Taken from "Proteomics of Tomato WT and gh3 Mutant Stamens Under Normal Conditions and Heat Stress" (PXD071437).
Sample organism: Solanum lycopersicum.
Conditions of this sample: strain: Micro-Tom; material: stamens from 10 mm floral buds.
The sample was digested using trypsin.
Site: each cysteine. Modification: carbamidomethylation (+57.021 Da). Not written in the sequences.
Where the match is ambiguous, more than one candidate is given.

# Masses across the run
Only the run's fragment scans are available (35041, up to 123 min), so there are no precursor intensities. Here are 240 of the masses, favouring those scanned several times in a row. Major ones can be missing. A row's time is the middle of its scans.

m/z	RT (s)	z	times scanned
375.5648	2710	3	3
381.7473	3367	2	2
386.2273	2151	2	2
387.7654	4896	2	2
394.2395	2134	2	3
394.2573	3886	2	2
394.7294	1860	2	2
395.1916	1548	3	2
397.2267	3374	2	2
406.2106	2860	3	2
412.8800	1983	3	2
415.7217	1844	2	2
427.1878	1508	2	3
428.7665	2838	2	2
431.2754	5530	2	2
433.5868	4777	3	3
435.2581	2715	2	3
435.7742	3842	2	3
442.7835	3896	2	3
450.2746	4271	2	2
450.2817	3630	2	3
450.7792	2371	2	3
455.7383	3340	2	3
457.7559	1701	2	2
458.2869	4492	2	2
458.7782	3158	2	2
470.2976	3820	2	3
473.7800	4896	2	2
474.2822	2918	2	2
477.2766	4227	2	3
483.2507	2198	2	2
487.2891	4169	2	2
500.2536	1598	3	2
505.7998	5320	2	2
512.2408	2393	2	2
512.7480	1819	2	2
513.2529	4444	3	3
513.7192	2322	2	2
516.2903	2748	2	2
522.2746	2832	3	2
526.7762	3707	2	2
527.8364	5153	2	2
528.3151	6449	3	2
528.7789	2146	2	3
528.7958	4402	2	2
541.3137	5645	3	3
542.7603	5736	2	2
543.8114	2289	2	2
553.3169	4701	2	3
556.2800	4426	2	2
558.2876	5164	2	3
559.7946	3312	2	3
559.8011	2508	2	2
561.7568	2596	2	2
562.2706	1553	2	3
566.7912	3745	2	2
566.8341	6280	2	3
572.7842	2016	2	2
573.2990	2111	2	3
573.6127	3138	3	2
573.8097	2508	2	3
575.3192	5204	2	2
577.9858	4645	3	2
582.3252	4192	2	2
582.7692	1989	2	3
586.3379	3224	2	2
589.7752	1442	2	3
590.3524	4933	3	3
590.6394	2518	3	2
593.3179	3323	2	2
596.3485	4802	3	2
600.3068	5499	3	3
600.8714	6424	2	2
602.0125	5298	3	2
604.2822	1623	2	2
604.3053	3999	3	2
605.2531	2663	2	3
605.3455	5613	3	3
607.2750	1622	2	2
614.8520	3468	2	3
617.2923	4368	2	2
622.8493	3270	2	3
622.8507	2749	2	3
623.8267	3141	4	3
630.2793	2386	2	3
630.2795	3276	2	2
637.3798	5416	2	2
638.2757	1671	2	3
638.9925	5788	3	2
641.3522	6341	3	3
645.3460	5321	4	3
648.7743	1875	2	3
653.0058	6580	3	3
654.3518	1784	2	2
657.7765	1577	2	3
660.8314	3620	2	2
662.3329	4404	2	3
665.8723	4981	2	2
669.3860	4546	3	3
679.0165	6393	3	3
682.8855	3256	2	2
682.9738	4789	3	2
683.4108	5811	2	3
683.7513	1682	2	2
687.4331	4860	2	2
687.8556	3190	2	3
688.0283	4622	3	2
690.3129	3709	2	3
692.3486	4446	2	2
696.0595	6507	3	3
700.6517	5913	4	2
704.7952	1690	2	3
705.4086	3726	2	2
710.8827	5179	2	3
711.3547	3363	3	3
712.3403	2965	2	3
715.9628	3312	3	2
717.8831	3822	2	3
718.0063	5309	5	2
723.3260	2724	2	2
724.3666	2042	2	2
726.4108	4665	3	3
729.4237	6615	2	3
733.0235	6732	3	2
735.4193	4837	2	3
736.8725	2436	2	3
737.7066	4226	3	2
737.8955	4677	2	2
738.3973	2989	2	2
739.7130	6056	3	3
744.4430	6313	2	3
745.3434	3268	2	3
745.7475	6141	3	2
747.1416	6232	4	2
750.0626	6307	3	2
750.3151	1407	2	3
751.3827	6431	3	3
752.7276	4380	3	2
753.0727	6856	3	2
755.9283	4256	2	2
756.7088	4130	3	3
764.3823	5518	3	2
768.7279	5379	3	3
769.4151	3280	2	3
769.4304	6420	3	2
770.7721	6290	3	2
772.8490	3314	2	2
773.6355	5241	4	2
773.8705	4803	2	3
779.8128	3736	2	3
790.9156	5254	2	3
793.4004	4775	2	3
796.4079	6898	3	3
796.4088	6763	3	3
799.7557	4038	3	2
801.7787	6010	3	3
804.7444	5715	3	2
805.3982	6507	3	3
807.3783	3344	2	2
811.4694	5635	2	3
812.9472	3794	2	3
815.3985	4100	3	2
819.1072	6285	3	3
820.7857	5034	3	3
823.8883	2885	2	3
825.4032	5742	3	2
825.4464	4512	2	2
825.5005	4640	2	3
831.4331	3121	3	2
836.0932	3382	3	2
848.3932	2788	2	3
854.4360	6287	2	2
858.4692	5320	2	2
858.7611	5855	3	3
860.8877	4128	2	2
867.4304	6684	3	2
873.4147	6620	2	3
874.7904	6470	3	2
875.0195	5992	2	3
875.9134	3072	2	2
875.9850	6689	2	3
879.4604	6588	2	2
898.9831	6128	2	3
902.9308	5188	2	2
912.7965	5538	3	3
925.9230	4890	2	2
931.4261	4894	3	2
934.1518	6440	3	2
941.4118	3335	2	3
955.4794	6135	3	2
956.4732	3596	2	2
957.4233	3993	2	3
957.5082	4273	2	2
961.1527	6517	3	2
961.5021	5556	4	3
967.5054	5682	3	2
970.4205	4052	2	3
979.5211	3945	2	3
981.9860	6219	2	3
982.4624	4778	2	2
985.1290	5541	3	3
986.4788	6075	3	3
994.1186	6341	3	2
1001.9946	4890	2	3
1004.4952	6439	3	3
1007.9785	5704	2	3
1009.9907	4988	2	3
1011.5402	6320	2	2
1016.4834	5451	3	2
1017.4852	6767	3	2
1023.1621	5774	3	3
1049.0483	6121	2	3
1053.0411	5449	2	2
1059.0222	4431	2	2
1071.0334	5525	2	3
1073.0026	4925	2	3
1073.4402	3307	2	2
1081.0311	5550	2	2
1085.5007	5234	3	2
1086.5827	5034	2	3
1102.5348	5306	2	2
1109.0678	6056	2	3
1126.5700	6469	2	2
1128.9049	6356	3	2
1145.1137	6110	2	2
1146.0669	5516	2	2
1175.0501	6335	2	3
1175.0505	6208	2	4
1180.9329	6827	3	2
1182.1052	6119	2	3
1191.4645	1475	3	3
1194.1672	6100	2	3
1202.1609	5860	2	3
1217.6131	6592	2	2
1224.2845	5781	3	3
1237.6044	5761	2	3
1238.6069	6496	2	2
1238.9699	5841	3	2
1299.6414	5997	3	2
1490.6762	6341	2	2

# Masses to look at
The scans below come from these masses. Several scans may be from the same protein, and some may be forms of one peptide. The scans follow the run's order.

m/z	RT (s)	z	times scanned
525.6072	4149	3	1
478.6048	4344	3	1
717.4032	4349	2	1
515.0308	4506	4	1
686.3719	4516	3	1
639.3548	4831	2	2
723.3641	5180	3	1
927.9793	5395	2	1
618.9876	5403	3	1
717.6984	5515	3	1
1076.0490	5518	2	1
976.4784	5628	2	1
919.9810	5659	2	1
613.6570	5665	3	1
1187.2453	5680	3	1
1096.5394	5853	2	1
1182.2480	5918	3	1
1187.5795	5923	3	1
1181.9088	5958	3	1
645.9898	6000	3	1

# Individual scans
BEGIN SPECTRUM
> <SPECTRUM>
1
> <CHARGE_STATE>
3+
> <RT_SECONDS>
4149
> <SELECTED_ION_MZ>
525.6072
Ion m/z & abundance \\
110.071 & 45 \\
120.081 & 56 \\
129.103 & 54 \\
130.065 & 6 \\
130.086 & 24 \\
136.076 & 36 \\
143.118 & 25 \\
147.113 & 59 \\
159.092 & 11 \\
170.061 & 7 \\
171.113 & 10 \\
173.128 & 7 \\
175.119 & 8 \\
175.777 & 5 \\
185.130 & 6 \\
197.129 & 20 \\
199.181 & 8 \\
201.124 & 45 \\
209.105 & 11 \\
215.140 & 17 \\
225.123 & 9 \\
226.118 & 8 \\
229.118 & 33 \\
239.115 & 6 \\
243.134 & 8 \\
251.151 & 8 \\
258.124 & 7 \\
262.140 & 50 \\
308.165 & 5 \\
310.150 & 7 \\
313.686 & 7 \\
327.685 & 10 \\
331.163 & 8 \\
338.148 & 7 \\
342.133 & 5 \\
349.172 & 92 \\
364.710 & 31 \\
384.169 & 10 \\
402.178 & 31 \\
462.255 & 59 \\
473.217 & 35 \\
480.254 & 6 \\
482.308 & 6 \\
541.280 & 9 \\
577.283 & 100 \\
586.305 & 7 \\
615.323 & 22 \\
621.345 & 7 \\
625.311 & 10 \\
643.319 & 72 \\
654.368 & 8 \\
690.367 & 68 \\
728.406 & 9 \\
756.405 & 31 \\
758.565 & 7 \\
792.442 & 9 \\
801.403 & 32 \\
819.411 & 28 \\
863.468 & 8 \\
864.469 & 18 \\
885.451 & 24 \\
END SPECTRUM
Top candidate: YTHALGLELDLSDK (confident)
Ion assignments: 110.071 -> H immonium, 129.103 -> y1-H2O, 130.086 -> y1-NH3, 136.076 -> Y immonium, 143.118 -> internal LG-CO, 147.113 -> y1, 171.113 -> internal LG, 173.128 -> internal LS-CO, 185.130 -> internal AL, 201.124 -> internal LS, 209.105 -> internal HA, 215.140 -> internal LE-CO, 225.123 -> internal LE-H2O, 229.118 -> internal LD, 239.115 -> internal TH, 243.134 -> internal LE, 262.140 -> y2, 310.150 -> internal THA, 331.163 -> y3-H2O, 349.172 -> y3, 384.169 -> b3-H2O, 402.178 -> b3, 462.255 -> y4, 473.217 -> b4, 577.283 -> y5, 615.323 -> a6, 625.311 -> b6-H2O, 643.319 -> b6, 690.367 -> y6, 728.406 -> a7, 756.405 -> b7, 801.403 -> y7-H2O, 819.411 -> y7, 885.451 -> b8

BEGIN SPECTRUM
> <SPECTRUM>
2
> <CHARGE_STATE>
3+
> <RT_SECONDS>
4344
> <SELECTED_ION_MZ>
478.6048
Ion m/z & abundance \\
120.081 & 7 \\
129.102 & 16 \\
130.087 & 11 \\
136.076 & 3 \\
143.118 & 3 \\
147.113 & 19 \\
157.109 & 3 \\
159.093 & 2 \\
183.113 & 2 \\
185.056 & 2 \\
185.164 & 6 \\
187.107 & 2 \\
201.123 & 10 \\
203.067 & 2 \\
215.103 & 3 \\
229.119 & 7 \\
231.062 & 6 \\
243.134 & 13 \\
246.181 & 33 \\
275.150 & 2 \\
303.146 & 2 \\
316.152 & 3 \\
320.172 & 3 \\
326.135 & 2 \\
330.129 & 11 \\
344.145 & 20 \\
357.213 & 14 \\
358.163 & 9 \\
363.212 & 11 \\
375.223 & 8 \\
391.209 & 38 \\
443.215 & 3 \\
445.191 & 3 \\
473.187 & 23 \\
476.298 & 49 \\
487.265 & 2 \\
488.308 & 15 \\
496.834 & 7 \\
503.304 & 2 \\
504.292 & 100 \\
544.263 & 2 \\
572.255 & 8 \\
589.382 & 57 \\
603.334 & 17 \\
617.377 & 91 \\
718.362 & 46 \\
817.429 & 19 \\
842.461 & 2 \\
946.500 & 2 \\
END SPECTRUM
Top candidate: RYALLVDDLEVK (confident)
Ion assignments: 129.102 -> y1-H2O, 130.087 -> y1-NH3, 136.076 -> Y immonium, 147.113 -> y1, 187.107 -> internal VD-CO, 201.123 -> internal DL-CO, 203.067 -> internal DD-CO, 215.103 -> internal VD, 229.119 -> internal DL, 231.062 -> internal DD, 243.134 -> internal LE, 246.181 -> y2, 303.146 -> b2-NH3, 320.172 -> b2, 330.129 -> internal VDD, 344.145 -> internal DDL, 357.213 -> y3-H2O, 358.163 -> internal DLE, 363.212 -> a3, 375.223 -> y3, 391.209 -> b3, 443.215 -> internal LVDD, 473.187 -> internal DDLE, 476.298 -> a4, 487.265 -> b4-NH3, 488.308 -> y4, 504.292 -> b4, 589.382 -> a5, 603.334 -> y5, 617.377 -> b5, 718.362 -> y6, 817.429 -> y7, 946.500 -> b8

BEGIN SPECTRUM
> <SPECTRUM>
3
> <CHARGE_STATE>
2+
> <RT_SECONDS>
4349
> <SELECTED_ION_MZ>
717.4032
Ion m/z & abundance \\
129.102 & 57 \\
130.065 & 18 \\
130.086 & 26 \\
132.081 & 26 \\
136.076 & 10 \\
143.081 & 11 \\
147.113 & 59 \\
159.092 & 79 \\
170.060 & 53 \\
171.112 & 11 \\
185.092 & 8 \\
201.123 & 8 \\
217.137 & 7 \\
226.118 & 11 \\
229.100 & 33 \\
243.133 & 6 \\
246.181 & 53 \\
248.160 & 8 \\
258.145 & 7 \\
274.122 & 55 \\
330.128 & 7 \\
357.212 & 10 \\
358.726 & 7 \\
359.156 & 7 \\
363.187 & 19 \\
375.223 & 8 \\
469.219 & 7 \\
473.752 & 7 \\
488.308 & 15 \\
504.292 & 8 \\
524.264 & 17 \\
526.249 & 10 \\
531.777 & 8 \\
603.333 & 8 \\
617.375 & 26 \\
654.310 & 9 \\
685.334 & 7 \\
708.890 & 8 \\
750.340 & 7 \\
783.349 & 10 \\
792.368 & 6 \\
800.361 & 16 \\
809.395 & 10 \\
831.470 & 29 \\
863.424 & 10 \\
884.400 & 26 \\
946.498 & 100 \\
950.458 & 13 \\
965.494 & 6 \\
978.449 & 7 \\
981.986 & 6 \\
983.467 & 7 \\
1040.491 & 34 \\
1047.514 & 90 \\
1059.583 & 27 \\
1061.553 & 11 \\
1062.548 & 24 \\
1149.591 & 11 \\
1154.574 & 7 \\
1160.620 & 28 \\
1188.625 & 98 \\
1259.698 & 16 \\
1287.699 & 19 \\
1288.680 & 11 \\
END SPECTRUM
Same neutral mass as scan 2, in a different charge state and at about the same time. The peaks in common include that scan's b4, b5, b8, y1, y2, y3, y4 and y5.
Top candidate: RYALLVDDLEVK (confident)
Ion assignments: 129.102 -> y1-H2O, 130.086 -> y1-NH3, 136.076 -> Y immonium, 147.113 -> y1, 246.181 -> y2, 330.128 -> internal VDD, 357.212 -> y3-H2O, 358.726 -> b6^2, 375.223 -> y3, 473.752 -> b8^2, 488.308 -> y4, 504.292 -> b4, 603.333 -> y5, 617.375 -> b5, 708.890 -> p-NH3^2, 831.470 -> b7, 946.498 -> b8, 1059.583 -> b9, 1188.625 -> b10, 1259.698 -> y11-H2O, 1287.699 -> b11
Probable co-eluting peptide: AAMLPSLCNLDTK/2 at m/z 717.36, with 143.081 -> b2, 248.160 -> y2, 274.122 -> b3, 363.187 -> y3, 750.340 -> y6, 863.424 -> y7, 950.458 -> y8, 1047.514 -> y9

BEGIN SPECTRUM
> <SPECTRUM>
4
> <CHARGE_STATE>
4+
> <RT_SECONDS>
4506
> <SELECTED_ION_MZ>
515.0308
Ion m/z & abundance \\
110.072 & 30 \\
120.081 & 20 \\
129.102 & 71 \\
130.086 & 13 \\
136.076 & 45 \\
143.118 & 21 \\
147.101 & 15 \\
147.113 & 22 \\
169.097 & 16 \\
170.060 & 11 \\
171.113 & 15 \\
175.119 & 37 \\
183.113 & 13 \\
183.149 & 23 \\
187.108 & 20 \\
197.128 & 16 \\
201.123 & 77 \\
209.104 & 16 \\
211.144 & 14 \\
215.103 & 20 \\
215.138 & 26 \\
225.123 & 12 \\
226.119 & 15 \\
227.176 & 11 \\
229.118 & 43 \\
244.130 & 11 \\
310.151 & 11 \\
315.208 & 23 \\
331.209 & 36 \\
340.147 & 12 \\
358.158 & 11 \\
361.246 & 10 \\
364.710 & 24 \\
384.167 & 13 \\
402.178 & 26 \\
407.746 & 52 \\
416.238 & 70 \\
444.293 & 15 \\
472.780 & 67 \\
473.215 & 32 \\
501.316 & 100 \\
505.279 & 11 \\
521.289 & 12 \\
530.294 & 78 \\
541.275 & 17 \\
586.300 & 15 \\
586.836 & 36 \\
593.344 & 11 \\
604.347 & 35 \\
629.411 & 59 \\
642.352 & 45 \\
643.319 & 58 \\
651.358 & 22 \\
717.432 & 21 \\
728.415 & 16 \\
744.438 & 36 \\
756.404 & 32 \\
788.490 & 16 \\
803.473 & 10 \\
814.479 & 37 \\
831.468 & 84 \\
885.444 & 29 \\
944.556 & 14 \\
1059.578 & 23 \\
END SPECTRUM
Compared with scan 1, this peptide measures about 482.29 Da heavier. Shared peaks include that scan's b3, b4, b6, b7 and b8. Moved by the same mass: scan 1's y1 to 629.411 (y6 here), y2 to 744.438 (y7 here), y3 to 831.468 (y8 here), y4 to 944.556 (y9 here), y5 to 1059.578 (y10 here).
Top candidate: YTHALGLELDLSDKGLGVR (confident)
Ion assignments: 110.072 -> H immonium, 136.076 -> Y immonium, 143.118 -> internal LG-CO, 171.113 -> internal LG, 175.119 -> y1, 183.113 -> internal LS-H2O, 201.123 -> internal LS, 209.104 -> internal HA, 229.118 -> internal LD, 244.130 -> internal DK, 310.151 -> internal THA, 315.208 -> y6^2, 331.209 -> y3, 340.147 -> internal ELD-H2O, 358.158 -> internal ELD, 384.167 -> b3-H2O, 402.178 -> b3, 416.238 -> y8^2, 444.293 -> y4, 472.780 -> y9^2, 473.215 -> b4, 501.316 -> y5, 521.289 -> y10-H2O^2, 530.294 -> y10^2, 586.300 -> b5, 586.836 -> y11^2, 629.411 -> y6, 642.352 -> y12-H2O^2, 643.319 -> b6, 651.358 -> y12^2, 744.438 -> y7, 756.404 -> b7, 831.468 -> y8, 885.444 -> b8, 944.556 -> y9, 1059.578 -> y10

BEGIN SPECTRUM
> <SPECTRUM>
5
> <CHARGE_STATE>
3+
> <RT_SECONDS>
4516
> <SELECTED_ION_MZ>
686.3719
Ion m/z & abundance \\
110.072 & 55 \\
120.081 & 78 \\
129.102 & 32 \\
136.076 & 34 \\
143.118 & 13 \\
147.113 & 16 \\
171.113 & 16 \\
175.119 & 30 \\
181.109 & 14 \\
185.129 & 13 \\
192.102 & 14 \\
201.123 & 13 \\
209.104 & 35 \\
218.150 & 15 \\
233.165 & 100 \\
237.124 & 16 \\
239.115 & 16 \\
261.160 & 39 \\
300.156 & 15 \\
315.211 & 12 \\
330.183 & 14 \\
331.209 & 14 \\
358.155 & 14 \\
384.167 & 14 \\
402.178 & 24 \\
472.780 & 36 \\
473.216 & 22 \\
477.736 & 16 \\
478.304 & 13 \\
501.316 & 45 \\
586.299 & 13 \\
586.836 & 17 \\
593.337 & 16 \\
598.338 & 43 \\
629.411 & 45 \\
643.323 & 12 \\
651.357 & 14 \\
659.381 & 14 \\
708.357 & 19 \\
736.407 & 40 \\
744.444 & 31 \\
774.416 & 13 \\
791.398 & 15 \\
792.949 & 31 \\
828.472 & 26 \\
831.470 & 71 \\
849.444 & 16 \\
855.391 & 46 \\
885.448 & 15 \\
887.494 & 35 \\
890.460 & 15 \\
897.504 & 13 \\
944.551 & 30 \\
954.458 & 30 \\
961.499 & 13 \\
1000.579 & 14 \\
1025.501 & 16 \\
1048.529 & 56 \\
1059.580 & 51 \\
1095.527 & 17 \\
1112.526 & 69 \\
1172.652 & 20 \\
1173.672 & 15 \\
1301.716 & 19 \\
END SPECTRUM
Same neutral mass as scan 4, at another charge and at about the same time. The peaks in common include that scan's y6^2, y7, y8, y9, y9^2, y10, y11^2 and y12^2.
Top candidate: YTHALGLELDLSDKGLGVR (confident)
Ion assignments: 110.072 -> H immonium, 136.076 -> Y immonium, 143.118 -> internal LG-CO, 171.113 -> internal LG, 175.119 -> y1, 181.109 -> internal HA-CO, 185.129 -> internal AL, 201.123 -> internal LS, 209.104 -> internal HA, 237.124 -> a2, 239.115 -> internal TH, 300.156 -> internal GLE, 315.211 -> y6^2, 331.209 -> y3, 384.167 -> b3-H2O, 402.178 -> b3, 472.780 -> y9^2, 473.216 -> b4, 501.316 -> y5, 586.299 -> b5, 586.836 -> y11^2, 598.338 -> y17^3, 629.411 -> y6, 643.323 -> b6, 651.357 -> y12^2, 736.407 -> y14^2, 744.444 -> y7, 792.949 -> y15^2, 828.472 -> y16^2, 831.470 -> y8, 885.448 -> b8, 944.551 -> y9, 1059.580 -> y10, 1301.716 -> y12
Probable co-eluting peptide: IFSAVM[+15.9949]DDFLAK/2 at m/z 686.84, with 147.113 -> y1, 218.150 -> y2, 261.160 -> b2, 478.304 -> y4, 708.357 -> y6, 855.391 -> y7, 954.458 -> y8, 1025.501 -> y9, 1112.526 -> y10

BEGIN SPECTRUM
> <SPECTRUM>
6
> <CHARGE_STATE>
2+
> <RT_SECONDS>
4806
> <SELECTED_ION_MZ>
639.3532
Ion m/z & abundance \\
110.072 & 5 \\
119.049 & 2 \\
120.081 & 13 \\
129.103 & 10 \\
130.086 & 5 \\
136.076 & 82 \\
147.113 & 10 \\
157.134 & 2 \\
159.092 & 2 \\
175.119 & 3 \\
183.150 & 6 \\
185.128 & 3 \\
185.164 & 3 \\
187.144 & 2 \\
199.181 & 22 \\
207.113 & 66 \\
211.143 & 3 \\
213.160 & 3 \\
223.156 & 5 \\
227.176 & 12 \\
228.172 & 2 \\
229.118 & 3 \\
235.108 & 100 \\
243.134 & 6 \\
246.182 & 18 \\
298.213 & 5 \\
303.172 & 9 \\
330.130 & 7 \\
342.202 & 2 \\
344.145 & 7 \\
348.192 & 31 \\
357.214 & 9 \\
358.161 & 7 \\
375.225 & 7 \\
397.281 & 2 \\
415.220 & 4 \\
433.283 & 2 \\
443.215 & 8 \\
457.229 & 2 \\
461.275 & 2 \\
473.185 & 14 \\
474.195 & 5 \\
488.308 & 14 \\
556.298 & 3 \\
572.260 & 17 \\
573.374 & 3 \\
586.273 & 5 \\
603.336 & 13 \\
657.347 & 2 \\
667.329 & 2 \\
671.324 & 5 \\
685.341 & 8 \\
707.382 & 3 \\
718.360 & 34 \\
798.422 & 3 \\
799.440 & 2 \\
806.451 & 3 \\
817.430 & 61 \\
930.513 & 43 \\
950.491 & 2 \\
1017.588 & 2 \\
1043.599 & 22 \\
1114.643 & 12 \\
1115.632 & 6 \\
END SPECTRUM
Compared with scan 3, the neutral mass is about 156.10 Da lighter. The peaks in common include that scan's y1, y2, y3, y4 and y5. Shifted by that mass: scan 3's b4 to 348.192 (b3 here), b5 to 461.275 (b4 here).
Top candidate: YALLVDDLEVK (confident)
Ion assignments: 129.103 -> y1-H2O, 130.086 -> y1-NH3, 136.076 -> Y immonium, 147.113 -> y1, 157.134 -> internal AL-CO, 185.128 -> internal AL, 185.164 -> internal LV-CO, 199.181 -> internal LL-CO, 207.113 -> a2, 213.160 -> internal LV, 227.176 -> internal LL, 228.172 -> y2-H2O, 229.118 -> internal DL, 235.108 -> b2, 243.134 -> internal LE, 246.182 -> y2, 298.213 -> internal ALL, 330.130 -> internal VDD, 342.202 -> internal LEV, 344.145 -> internal DDL, 348.192 -> b3, 357.214 -> y3-H2O, 358.161 -> internal DLE, 375.225 -> y3, 397.281 -> internal ALLV, 433.283 -> a4, 443.215 -> internal LVDD, 457.229 -> internal DLEV, 461.275 -> b4, 473.185 -> internal DDLE, 488.308 -> y4, 603.336 -> y5, 718.360 -> y6, 817.430 -> y7, 930.513 -> y8, 1043.599 -> y9, 1114.643 -> y10

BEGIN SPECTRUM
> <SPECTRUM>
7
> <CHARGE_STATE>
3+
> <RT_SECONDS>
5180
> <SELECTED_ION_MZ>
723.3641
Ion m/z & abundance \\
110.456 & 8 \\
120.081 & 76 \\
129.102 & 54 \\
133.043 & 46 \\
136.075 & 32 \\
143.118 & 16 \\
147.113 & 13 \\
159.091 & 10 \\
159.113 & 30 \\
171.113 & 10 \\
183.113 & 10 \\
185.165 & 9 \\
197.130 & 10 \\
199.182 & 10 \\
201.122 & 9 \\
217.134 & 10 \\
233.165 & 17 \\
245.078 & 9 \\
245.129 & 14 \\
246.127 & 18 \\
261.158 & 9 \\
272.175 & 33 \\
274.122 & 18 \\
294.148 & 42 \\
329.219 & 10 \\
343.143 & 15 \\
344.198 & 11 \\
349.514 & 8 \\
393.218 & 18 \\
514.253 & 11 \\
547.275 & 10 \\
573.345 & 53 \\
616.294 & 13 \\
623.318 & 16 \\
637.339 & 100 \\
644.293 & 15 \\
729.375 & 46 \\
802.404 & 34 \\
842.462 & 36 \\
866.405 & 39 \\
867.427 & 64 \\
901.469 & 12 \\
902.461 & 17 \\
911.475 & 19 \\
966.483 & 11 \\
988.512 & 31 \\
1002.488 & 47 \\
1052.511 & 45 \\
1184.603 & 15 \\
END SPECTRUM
Top candidate: SKGVDEILCISVNDPFVM[+15.9949]K with an M+1 precursor (confident)
Ion assignments: 120.081 -> F immonium, 129.102 -> y1-H2O, 133.043 -> C(cam) immonium, 147.113 -> y1, 183.113 -> internal IS-H2O, 201.122 -> internal IS, 217.134 -> internal PF-CO, 245.078 -> internal DE, 245.129 -> internal PF, 246.127 -> internal LC-CO, 274.122 -> internal LC, 294.148 -> y2, 329.219 -> y3-CH4SO, 344.198 -> internal PFV, 393.218 -> y3, 616.294 -> b6, 637.339 -> y5, 729.375 -> b7, 802.404 -> y7-CH4SO, 842.462 -> b8, 866.405 -> y7, 988.512 -> y9-CH4SO, 1002.488 -> b9, 1052.511 -> y9, 1184.603 -> b11-H2O

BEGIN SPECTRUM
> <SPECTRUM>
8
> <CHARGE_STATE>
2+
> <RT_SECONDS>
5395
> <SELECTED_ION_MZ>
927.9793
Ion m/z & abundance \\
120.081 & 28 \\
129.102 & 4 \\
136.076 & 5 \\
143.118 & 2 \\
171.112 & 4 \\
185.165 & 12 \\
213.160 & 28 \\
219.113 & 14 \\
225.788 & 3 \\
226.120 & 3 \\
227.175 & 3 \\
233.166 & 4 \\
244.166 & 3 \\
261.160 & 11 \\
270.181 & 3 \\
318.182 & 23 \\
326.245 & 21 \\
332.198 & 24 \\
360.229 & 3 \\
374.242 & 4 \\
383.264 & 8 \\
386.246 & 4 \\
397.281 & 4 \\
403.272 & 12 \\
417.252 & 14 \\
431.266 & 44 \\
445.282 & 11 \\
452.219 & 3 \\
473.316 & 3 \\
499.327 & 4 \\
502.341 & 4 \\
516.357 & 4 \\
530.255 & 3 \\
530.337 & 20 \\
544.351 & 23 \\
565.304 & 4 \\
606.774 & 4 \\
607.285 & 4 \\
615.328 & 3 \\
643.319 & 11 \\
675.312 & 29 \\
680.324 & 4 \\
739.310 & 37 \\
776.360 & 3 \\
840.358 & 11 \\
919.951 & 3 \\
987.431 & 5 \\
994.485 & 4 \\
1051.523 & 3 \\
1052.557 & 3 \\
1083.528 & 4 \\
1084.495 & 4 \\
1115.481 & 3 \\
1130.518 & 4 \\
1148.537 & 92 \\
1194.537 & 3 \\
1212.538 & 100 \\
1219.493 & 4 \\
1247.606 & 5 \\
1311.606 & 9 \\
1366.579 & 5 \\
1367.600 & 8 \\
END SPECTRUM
Top candidate: VIIFAVPGAFTPTCSM[+15.9949]K (confident)
Ion assignments: 120.081 -> F immonium, 129.102 -> y1-H2O, 185.165 -> a2, 213.160 -> b2, 226.120 -> internal PGA, 318.182 -> internal FAV, 326.245 -> b3, 332.198 -> internal IFA, 374.242 -> internal IIF, 431.266 -> internal IFAV, 445.282 -> internal IIFA, 473.316 -> b4, 516.357 -> a5, 544.351 -> b5, 606.774 -> y11^2, 675.312 -> y6-CH4SO, 739.310 -> y6, 776.360 -> y7-CH4SO, 840.358 -> y7, 987.431 -> y8, 1115.481 -> y10, 1148.537 -> y11-CH4SO, 1194.537 -> y11-H2O, 1212.538 -> y11, 1247.606 -> y12-CH4SO, 1311.606 -> y12

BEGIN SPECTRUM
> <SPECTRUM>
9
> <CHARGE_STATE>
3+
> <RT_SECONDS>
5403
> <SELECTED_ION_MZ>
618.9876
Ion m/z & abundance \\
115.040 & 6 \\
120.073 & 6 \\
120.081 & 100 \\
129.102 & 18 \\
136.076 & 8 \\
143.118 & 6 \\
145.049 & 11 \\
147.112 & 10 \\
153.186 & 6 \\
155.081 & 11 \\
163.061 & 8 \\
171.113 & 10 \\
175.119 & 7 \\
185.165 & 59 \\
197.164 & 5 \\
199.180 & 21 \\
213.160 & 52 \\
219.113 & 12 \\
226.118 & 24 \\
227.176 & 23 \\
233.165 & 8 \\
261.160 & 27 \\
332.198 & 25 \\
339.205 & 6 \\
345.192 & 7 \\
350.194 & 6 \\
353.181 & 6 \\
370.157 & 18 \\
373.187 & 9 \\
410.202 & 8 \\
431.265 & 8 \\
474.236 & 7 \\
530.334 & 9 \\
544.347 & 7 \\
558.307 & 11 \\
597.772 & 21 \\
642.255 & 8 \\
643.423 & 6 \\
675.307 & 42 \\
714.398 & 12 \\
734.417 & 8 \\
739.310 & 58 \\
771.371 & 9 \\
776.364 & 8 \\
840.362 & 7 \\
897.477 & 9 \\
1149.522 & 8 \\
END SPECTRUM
The same neutral mass as scan 8, in a different charge state and at about the same time. Recurring here: that scan's b2, b5, y6 and y7.
Top candidate: VIIFAVPGAFTPTCSM[+15.9949]K (probable)
Ion assignments: 120.081 -> F immonium, 129.102 -> y1-H2O, 143.118 -> internal AV-CO, 147.112 -> y1, 155.081 -> internal PG, 171.113 -> internal AV, 185.165 -> a2, 199.180 -> internal II-CO, 213.160 -> b2, 219.113 -> internal FA, 226.118 -> internal PGA, 227.176 -> internal II, 233.165 -> internal IF-CO, 261.160 -> internal IF, 332.198 -> internal IFA, 370.157 -> y6^2, 373.187 -> internal PGAF, 431.265 -> internal IFAV, 474.236 -> internal PGAFT, 544.347 -> b5, 597.772 -> y11-H2O^2, 642.255 -> y5, 643.423 -> b6, 675.307 -> y6-CH4SO, 739.310 -> y6, 776.364 -> y7-CH4SO, 840.362 -> y7

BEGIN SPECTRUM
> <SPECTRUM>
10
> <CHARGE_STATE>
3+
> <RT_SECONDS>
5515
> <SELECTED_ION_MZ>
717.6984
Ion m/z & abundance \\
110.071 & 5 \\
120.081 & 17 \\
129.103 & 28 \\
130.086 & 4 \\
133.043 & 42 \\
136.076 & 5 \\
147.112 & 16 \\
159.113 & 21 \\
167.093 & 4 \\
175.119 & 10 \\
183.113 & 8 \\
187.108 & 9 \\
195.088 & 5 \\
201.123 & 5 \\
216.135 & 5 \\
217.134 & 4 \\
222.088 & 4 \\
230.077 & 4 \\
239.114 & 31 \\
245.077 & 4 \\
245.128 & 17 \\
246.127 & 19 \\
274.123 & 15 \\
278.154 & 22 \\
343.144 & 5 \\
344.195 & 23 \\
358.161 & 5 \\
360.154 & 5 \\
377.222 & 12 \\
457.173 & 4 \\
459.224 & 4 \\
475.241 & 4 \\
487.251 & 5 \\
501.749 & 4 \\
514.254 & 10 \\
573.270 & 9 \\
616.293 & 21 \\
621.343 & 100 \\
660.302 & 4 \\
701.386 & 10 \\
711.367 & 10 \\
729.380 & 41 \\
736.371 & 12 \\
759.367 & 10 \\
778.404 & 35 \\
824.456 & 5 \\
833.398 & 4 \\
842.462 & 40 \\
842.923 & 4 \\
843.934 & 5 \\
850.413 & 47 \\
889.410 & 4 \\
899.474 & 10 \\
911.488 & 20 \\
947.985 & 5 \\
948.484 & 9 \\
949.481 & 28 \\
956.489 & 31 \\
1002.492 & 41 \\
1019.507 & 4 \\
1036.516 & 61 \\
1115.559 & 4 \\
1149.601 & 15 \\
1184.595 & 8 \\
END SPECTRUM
Top candidate: SKGVDEILCISVNDPFVMK (confident)
Ion assignments: 120.081 -> F immonium, 129.103 -> y1-H2O, 130.086 -> y1-NH3, 133.043 -> C(cam) immonium, 147.112 -> y1, 159.113 -> internal SV-CO, 183.113 -> internal IS-H2O, 187.108 -> internal SV, 201.123 -> internal IS, 216.135 -> b2, 217.134 -> internal PF-CO, 230.077 -> internal ND, 245.077 -> internal DE, 245.128 -> internal PF, 246.127 -> internal LC-CO, 274.123 -> internal LC, 278.154 -> y2, 344.195 -> internal PFV, 358.161 -> internal DEI, 360.154 -> internal DPF, 377.222 -> y3, 459.224 -> internal DPFV, 475.241 -> y8^2, 487.251 -> b5, 501.749 -> b9^2, 616.293 -> b6, 621.343 -> y5, 701.386 -> a7, 711.367 -> b7-H2O, 729.380 -> b7, 736.371 -> y6, 824.456 -> b8-H2O, 842.462 -> b8, 850.413 -> y7, 949.481 -> y8, 1002.492 -> b9, 1036.516 -> y9, 1149.601 -> y10, 1184.595 -> b11-H2O

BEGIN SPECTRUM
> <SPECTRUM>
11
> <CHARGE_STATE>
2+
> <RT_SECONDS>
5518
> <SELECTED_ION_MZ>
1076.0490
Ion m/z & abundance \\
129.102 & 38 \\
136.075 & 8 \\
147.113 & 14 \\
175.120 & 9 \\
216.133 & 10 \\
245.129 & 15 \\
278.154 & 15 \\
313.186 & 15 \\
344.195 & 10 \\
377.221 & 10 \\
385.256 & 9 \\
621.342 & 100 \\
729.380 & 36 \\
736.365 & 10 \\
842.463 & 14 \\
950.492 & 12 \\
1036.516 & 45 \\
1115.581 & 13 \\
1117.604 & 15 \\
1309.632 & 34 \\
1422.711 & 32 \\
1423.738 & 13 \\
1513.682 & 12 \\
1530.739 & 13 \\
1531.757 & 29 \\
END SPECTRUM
The same neutral mass as scan 10, in a different charge state and at about the same time. Shared peaks include scan 10's b7, b8, y1, y2, y3, y5, y6 and y9.
Top candidate: SKGVDEILCISVNDPFVMK (confident)
Ion assignments: 129.102 -> y1-H2O, 147.113 -> y1, 216.133 -> b2, 245.129 -> internal PF, 278.154 -> y2, 344.195 -> internal PFV, 377.221 -> y3, 621.342 -> y5, 729.380 -> b7, 736.365 -> y6, 842.463 -> b8, 1036.516 -> y9, 1115.581 -> b10, 1309.632 -> y11, 1422.711 -> y12, 1530.739 -> b14

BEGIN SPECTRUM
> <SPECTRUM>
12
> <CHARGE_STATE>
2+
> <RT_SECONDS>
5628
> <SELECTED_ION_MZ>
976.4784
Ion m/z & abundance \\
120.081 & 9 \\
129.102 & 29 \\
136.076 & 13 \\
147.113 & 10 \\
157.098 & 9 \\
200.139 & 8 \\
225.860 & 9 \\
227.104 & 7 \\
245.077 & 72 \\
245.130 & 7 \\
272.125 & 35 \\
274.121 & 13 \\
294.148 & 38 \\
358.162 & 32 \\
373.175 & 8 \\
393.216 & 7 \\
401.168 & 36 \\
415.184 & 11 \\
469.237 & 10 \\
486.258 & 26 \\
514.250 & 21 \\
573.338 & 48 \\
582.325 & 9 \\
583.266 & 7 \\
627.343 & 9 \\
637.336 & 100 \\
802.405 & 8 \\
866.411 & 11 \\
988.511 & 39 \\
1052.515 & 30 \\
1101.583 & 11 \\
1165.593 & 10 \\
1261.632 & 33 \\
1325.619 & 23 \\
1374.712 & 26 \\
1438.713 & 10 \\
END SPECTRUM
Top candidate: GVDEILCISVNDPFVM[+15.9949]K (confident)
Ion assignments: 120.081 -> F immonium, 129.102 -> a2, 147.113 -> y1, 157.098 -> b2, 245.077 -> internal DE, 245.130 -> internal PF, 272.125 -> b3, 274.121 -> internal LC, 294.148 -> y2, 358.162 -> internal DEI, 373.175 -> a4, 393.216 -> y3, 401.168 -> b4, 486.258 -> a5, 514.250 -> b5, 573.338 -> y5-CH4SO, 627.343 -> b6, 637.336 -> y5, 802.405 -> y7-CH4SO, 866.411 -> y7, 988.511 -> y9-CH4SO, 1052.515 -> y9, 1165.593 -> y10, 1261.632 -> y11-CH4SO, 1325.619 -> y11, 1374.712 -> y12-CH4SO, 1438.713 -> y12

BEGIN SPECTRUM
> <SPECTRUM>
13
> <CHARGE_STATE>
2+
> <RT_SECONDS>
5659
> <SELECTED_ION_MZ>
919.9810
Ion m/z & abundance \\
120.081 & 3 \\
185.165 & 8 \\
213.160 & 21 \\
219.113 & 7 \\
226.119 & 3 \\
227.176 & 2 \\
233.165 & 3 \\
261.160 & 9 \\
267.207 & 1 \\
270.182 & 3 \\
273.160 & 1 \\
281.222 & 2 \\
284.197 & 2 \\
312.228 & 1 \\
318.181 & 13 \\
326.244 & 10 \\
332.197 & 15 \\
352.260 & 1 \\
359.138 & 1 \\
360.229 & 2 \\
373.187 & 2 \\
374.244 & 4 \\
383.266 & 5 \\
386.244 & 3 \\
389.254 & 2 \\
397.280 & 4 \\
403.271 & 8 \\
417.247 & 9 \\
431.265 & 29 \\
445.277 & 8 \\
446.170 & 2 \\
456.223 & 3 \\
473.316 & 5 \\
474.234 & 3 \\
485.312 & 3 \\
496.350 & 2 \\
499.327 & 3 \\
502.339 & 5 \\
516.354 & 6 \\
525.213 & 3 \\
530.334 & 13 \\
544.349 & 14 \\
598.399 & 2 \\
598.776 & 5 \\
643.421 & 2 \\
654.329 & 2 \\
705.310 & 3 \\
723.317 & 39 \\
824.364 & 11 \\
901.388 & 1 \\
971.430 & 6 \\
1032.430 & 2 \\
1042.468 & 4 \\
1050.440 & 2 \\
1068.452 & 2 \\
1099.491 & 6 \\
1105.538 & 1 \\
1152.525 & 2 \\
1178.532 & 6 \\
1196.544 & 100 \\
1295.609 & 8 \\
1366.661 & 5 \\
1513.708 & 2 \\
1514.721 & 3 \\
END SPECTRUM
Relative to scan 9, this peptide measures about 15.99 Da lighter. Shared peaks include that scan's b2, b5 and b6. Moved by the same mass: that scan's y6 to 723.317, y7 to 824.364.
Top candidate: VIIFAVPGAFTPTCSMK (confident)
Ion assignments: 120.081 -> F immonium, 185.165 -> a2, 213.160 -> b2, 219.113 -> internal FA, 226.119 -> internal PGA, 227.176 -> internal II, 233.165 -> internal IF-CO, 261.160 -> internal IF, 318.181 -> internal FAV, 326.244 -> b3, 332.197 -> internal IFA, 359.138 -> internal PTC, 373.187 -> internal PGAF, 374.244 -> internal IIF, 431.265 -> internal IFAV, 445.277 -> internal IIFA, 446.170 -> internal PTCS, 473.316 -> b4, 474.234 -> internal PGAFT, 516.354 -> a5, 525.213 -> y4, 544.349 -> b5, 598.776 -> y11^2, 643.421 -> b6, 705.310 -> y6-H2O, 723.317 -> y6, 824.364 -> y7, 971.430 -> y8, 1042.468 -> y9, 1099.491 -> y10, 1178.532 -> y11-H2O, 1196.544 -> y11, 1295.609 -> y12, 1366.661 -> y13, 1513.708 -> y14, 1514.721 -> y14 iso1

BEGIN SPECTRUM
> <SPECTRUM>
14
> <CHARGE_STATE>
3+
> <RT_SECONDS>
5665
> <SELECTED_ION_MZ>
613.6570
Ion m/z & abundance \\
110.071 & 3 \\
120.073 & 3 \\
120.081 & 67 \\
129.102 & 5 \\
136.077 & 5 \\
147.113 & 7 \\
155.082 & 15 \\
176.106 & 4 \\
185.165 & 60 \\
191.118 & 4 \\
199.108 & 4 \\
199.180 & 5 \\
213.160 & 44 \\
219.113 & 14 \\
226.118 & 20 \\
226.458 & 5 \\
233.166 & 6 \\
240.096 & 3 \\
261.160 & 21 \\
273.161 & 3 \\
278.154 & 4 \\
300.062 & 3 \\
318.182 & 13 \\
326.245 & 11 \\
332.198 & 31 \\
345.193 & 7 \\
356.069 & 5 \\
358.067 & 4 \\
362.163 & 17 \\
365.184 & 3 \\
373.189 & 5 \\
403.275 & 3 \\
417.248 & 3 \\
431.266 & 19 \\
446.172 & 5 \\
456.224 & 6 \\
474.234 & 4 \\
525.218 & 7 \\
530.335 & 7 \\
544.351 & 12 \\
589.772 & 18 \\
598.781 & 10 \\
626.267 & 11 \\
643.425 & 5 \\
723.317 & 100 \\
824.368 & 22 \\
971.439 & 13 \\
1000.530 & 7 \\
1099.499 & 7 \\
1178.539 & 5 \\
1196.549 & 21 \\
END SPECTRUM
Same neutral mass as scan 13, at another charge and at about the same time. Recurring here: scan 13's b6, y4, y6, y7, y8, y10, y11 and y11^2.
Top candidate: VIIFAVPGAFTPTCSMK (confident)
Ion assignments: 120.081 -> F immonium, 129.102 -> y1-H2O, 147.113 -> y1, 155.082 -> internal PG, 185.165 -> a2, 191.118 -> internal FA-CO, 199.108 -> internal TP, 213.160 -> b2, 219.113 -> internal FA, 226.118 -> internal PGA, 233.166 -> internal IF-CO, 261.160 -> internal IF, 278.154 -> y2, 318.182 -> internal FAV, 326.245 -> b3, 332.198 -> internal IFA, 362.163 -> y6^2, 365.184 -> y3, 373.189 -> internal PGAF, 431.266 -> internal IFAV, 446.172 -> internal PTCS, 474.234 -> internal PGAFT, 525.218 -> y4, 544.351 -> b5, 589.772 -> y11-H2O^2, 598.781 -> y11^2, 626.267 -> y5, 643.425 -> b6, 723.317 -> y6, 824.368 -> y7, 971.439 -> y8, 1099.499 -> y10, 1178.539 -> y11-H2O, 1196.549 -> y11

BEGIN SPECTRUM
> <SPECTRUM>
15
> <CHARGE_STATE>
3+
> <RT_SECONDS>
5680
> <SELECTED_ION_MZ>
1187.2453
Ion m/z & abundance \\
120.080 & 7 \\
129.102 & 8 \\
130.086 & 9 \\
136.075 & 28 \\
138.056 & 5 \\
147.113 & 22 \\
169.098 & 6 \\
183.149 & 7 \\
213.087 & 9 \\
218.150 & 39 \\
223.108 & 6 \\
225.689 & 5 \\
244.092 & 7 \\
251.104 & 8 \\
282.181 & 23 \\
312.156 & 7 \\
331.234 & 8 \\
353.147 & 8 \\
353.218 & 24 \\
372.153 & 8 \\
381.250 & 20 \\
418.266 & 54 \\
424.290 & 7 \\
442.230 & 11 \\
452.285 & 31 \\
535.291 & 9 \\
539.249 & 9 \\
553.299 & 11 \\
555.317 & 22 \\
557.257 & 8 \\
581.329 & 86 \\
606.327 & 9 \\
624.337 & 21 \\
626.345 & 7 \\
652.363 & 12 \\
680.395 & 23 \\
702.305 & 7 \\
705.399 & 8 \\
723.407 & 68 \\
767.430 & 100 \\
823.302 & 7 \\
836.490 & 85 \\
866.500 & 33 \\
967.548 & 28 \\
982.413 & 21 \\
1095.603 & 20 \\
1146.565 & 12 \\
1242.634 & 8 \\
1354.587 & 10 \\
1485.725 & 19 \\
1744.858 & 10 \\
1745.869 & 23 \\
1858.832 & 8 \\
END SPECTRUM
Top candidate: APIAVGDVIPDGTVSYFDEQDQM[+15.9949]QTVSVYSLAK (confident)
Ion assignments: 120.080 -> F immonium, 129.102 -> y1-H2O, 130.086 -> y1-NH3, 136.075 -> Y immonium, 147.113 -> y1, 169.098 -> b2, 213.087 -> internal PD, 218.150 -> y2, 223.108 -> internal SY-CO, 244.092 -> internal QD, 251.104 -> internal SY, 282.181 -> b3, 331.234 -> y3, 353.218 -> b4, 372.153 -> internal QDQ, 381.250 -> internal PIAV, 418.266 -> y4, 424.290 -> a5, 452.285 -> b5, 553.299 -> internal PIAVGD, 557.257 -> internal PDGTVS, 581.329 -> y5, 606.327 -> b7-H2O, 624.337 -> b7, 680.395 -> y6, 705.399 -> b8-H2O, 723.407 -> b8, 767.430 -> y7, 836.490 -> b9, 866.500 -> y8, 967.548 -> y9, 1095.603 -> y10, 1242.634 -> y11, 1485.725 -> y13, 1744.858 -> y32^2

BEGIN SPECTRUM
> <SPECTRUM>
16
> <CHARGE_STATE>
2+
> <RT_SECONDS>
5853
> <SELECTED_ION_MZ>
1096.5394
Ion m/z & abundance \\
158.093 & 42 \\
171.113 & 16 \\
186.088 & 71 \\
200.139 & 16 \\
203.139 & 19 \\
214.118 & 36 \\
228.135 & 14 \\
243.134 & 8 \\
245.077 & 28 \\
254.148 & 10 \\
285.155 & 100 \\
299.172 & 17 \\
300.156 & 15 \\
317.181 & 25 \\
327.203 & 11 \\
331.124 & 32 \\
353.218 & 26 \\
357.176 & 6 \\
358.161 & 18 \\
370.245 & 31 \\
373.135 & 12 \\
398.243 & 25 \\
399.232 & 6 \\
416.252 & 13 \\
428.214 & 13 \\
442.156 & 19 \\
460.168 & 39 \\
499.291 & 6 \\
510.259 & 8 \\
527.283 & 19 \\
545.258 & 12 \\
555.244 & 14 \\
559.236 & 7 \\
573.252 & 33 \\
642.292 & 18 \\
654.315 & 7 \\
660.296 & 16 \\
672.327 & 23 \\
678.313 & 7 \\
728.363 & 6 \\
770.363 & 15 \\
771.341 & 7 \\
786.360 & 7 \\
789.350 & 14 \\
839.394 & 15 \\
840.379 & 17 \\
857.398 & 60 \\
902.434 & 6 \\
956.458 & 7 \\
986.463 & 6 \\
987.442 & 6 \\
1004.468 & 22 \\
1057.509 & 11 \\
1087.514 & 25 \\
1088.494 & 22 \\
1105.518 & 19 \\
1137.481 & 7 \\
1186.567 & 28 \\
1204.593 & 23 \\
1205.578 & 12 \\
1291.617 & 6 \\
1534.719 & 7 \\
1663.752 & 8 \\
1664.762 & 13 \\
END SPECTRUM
Top candidate: VANIESGGEFTVSGADEIVNAL (confident)
Ion assignments: 158.093 -> internal AN-CO, 171.113 -> b2, 186.088 -> internal AN, 200.139 -> internal NI-CO, 203.139 -> y2, 214.118 -> internal VN, 228.135 -> internal NI, 243.134 -> internal IE, 245.077 -> internal DE, 285.155 -> b3, 299.172 -> y3-H2O, 300.156 -> y3-NH3, 317.181 -> y3, 327.203 -> internal IVN, 331.124 -> internal ESGG, 357.176 -> internal NIE, 358.161 -> internal DEI, 370.245 -> a4, 373.135 -> internal GADE, 398.243 -> b4, 416.252 -> y4, 428.214 -> internal ANIE, 499.291 -> a5, 510.259 -> b5-NH3, 527.283 -> b5, 654.315 -> b7-NH3, 728.363 -> b8, 839.394 -> b9-H2O, 840.379 -> b9-NH3, 857.398 -> b9, 986.463 -> b10-H2O, 987.442 -> b10-NH3, 1004.468 -> b10, 1088.494 -> b11-NH3, 1105.518 -> b11, 1186.567 -> b12-H2O, 1204.593 -> b12, 1291.617 -> b13, 1534.719 -> b16, 1663.752 -> b17, 1664.762 -> b17 iso1

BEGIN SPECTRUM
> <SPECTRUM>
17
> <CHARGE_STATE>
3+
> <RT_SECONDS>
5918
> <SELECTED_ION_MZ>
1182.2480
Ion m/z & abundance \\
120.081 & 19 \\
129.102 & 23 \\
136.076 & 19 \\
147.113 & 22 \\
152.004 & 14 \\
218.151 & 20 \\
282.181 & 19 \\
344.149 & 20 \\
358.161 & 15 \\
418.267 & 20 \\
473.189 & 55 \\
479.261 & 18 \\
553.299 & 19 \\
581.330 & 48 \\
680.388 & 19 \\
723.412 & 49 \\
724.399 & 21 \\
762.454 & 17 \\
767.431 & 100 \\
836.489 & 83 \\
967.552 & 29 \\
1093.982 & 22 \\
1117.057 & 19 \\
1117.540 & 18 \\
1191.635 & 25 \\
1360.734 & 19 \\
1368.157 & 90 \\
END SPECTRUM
Top candidate: APIAVGDVIPDGTVSYFDEQDQMQTVSVYSLAK with an M+1 precursor (probable)
Ion assignments: 120.081 -> F immonium, 129.102 -> y1-H2O, 136.076 -> Y immonium, 147.113 -> y1, 218.151 -> y2, 282.181 -> b3, 418.267 -> y4, 553.299 -> internal PIAVGD, 581.330 -> y5, 680.388 -> y6, 723.412 -> b8, 767.431 -> y7, 836.489 -> b9, 967.552 -> y9

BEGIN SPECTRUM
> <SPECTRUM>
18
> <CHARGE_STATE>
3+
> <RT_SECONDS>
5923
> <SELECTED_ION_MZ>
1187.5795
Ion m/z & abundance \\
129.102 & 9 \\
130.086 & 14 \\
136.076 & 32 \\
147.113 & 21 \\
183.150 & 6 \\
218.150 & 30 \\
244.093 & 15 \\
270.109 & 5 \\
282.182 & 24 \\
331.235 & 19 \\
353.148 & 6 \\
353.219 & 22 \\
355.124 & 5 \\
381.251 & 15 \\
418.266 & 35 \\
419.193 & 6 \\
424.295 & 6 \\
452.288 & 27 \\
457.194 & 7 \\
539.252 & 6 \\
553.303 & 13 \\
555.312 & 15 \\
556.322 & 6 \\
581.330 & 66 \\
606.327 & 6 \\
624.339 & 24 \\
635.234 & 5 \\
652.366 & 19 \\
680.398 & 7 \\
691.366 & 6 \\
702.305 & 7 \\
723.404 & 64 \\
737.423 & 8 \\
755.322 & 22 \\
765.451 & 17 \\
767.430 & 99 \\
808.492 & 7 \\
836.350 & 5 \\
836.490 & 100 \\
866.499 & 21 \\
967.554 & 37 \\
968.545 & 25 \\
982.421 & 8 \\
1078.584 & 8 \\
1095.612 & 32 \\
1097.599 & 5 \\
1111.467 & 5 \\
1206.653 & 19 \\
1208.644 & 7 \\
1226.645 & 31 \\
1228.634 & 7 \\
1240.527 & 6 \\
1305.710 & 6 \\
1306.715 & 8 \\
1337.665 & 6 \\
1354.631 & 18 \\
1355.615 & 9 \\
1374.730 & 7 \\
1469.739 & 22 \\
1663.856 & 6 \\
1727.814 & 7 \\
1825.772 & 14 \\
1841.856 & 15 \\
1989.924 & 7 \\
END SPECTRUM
Top candidate: APIAVGDVIPDGTVSYFDEQDQM[+15.9949]QTVSVYSLAK with an M+1 precursor (likely); APIAVGDVIP[+15.9949]DGTVSYFDEQDQMQTVSVYSLAK with an M+1 precursor (unlikely)
The fragments leave the site open.
Ion assignments, assuming the first: 129.102 -> y1-H2O, 130.086 -> y1-NH3, 136.076 -> Y immonium, 147.113 -> y1, 218.150 -> y2, 244.093 -> internal QD, 270.109 -> internal PDG, 282.182 -> b3, 331.235 -> y3, 353.219 -> b4, 381.251 -> internal PIAV, 418.266 -> y4, 424.295 -> a5, 452.288 -> b5, 553.303 -> internal PIAVGD, 581.330 -> y5, 606.327 -> b7-H2O, 624.339 -> b7, 680.398 -> y6, 723.404 -> b8, 767.430 -> y7, 808.492 -> a9, 836.490 -> b9, 866.499 -> y8, 967.554 -> y9, 1078.584 -> y10-NH3, 1095.612 -> y10, 1305.710 -> b14, 1306.715 -> b14 iso1, 1374.730 -> b15-H2O

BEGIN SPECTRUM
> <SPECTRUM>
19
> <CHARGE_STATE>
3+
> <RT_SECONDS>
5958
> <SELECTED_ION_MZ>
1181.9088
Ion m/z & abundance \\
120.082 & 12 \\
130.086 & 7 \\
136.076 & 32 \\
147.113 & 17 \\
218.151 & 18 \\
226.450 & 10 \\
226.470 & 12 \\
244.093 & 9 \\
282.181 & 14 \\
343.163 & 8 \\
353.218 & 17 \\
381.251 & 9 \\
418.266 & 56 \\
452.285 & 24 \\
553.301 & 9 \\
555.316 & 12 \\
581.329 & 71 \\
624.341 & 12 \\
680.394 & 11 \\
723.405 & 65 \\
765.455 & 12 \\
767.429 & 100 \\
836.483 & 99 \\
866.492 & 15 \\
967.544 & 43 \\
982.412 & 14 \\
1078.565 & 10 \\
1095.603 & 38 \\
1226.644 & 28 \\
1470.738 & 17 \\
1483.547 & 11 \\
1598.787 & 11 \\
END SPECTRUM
Against scan 15, the neutral mass is about 16.01 Da lighter. Shared peaks include scan 15's y2, y4, y5, y6, y7, y8, y9 and y10. Shifted by that mass: scan 15's y11 to 1226.644.
Top candidate: APIAVGDVIPDGTVSYFDEQDQMQTVSVYSLAK (confident)
Ion assignments: 120.082 -> F immonium, 130.086 -> y1-NH3, 136.076 -> Y immonium, 147.113 -> y1, 218.151 -> y2, 244.093 -> internal QD, 282.181 -> b3, 343.163 -> internal AVGD, 353.218 -> b4, 381.251 -> internal PIAV, 418.266 -> y4, 452.285 -> b5, 553.301 -> internal PIAVGD, 581.329 -> y5, 624.341 -> b7, 680.394 -> y6, 723.405 -> b8, 767.429 -> y7, 836.483 -> b9, 866.492 -> y8, 967.544 -> y9, 1078.565 -> y10-NH3, 1095.603 -> y10, 1226.644 -> y11

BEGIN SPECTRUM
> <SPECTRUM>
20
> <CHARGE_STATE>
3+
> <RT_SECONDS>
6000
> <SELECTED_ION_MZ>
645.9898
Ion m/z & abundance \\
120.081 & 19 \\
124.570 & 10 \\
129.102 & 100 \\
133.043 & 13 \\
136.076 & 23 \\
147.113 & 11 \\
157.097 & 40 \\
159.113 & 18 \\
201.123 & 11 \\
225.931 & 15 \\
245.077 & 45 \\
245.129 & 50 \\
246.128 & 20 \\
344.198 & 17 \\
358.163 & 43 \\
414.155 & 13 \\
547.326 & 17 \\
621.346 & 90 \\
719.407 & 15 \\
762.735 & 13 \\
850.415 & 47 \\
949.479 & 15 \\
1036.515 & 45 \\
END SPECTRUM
Against scan 12, this peptide measures about 15.99 Da lighter. The peaks in common include scan 12's b2 and y1. Moved by the same mass: that scan's y5 to 621.346, y7 to 850.415, y9 to 1036.515.
Top candidate: GVDEILCISVNDPFVMK (probable)
Ion assignments: 120.081 -> F immonium, 129.102 -> a2, 133.043 -> C(cam) immonium, 147.113 -> y1, 157.097 -> b2, 201.123 -> internal IS, 245.077 -> internal DE, 245.129 -> internal PF, 344.198 -> internal PFV, 358.163 -> internal DEI, 621.346 -> y5, 850.415 -> y7, 949.479 -> y8, 1036.515 -> y9

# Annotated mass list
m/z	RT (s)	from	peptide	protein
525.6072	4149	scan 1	YTHALGLELDLSDK	TPx1
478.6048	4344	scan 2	RYALLVDDLEVK	TPx1
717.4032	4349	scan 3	RYALLVDDLEVK	TPx1
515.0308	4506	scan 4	YTHALGLELDLSDKGLGVR	TPx1
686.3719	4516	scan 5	YTHALGLELDLSDKGLGVR	TPx1
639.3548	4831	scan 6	YALLVDDLEVK	TPx1
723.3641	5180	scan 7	SKGVDEILCISVNDPFVM[+15.9949]K with an M+1 precursor	TPx1
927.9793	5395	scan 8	VIIFAVPGAFTPTCSM[+15.9949]K	TPx1
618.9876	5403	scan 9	VIIFAVPGAFTPTCSM[+15.9949]K	TPx1
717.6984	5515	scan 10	SKGVDEILCISVNDPFVMK	TPx1
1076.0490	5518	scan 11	SKGVDEILCISVNDPFVMK	TPx1
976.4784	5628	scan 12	GVDEILCISVNDPFVM[+15.9949]K	TPx1
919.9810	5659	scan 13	VIIFAVPGAFTPTCSMK	TPx1
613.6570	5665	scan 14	VIIFAVPGAFTPTCSMK	TPx1
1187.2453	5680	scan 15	APIAVGDVIPDGTVSYFDEQDQM[+15.9949]QTVSVYSLAK	TPx1
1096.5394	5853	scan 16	VANIESGGEFTVSGADEIVNAL	TPx1
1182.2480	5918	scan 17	APIAVGDVIPDGTVSYFDEQDQMQTVSVYSLAK with an M+1 precursor	TPx1
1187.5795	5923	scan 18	APIAVGDVIPDGTVSYFDEQDQM[+15.9949]QTVSVYSLAK with an M+1 precursor (site uncertain)	TPx1
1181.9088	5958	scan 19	APIAVGDVIPDGTVSYFDEQDQMQTVSVYSLAK	TPx1
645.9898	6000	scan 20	GVDEILCISVNDPFVMK	TPx1

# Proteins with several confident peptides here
- Scans 1, 2, 3, 4, 5, 6, 7, 8, 9, 10, 11, 12, 13, 14, 15, 16, 17, 18, 19 and 20: 9 peptides of Glutaredoxin-dependent peroxiredoxin (TPx1, Q7Y240). These scans cover residues 2-34, 38-54, 68-86, 108-126 and 129-162 of its 162 residues.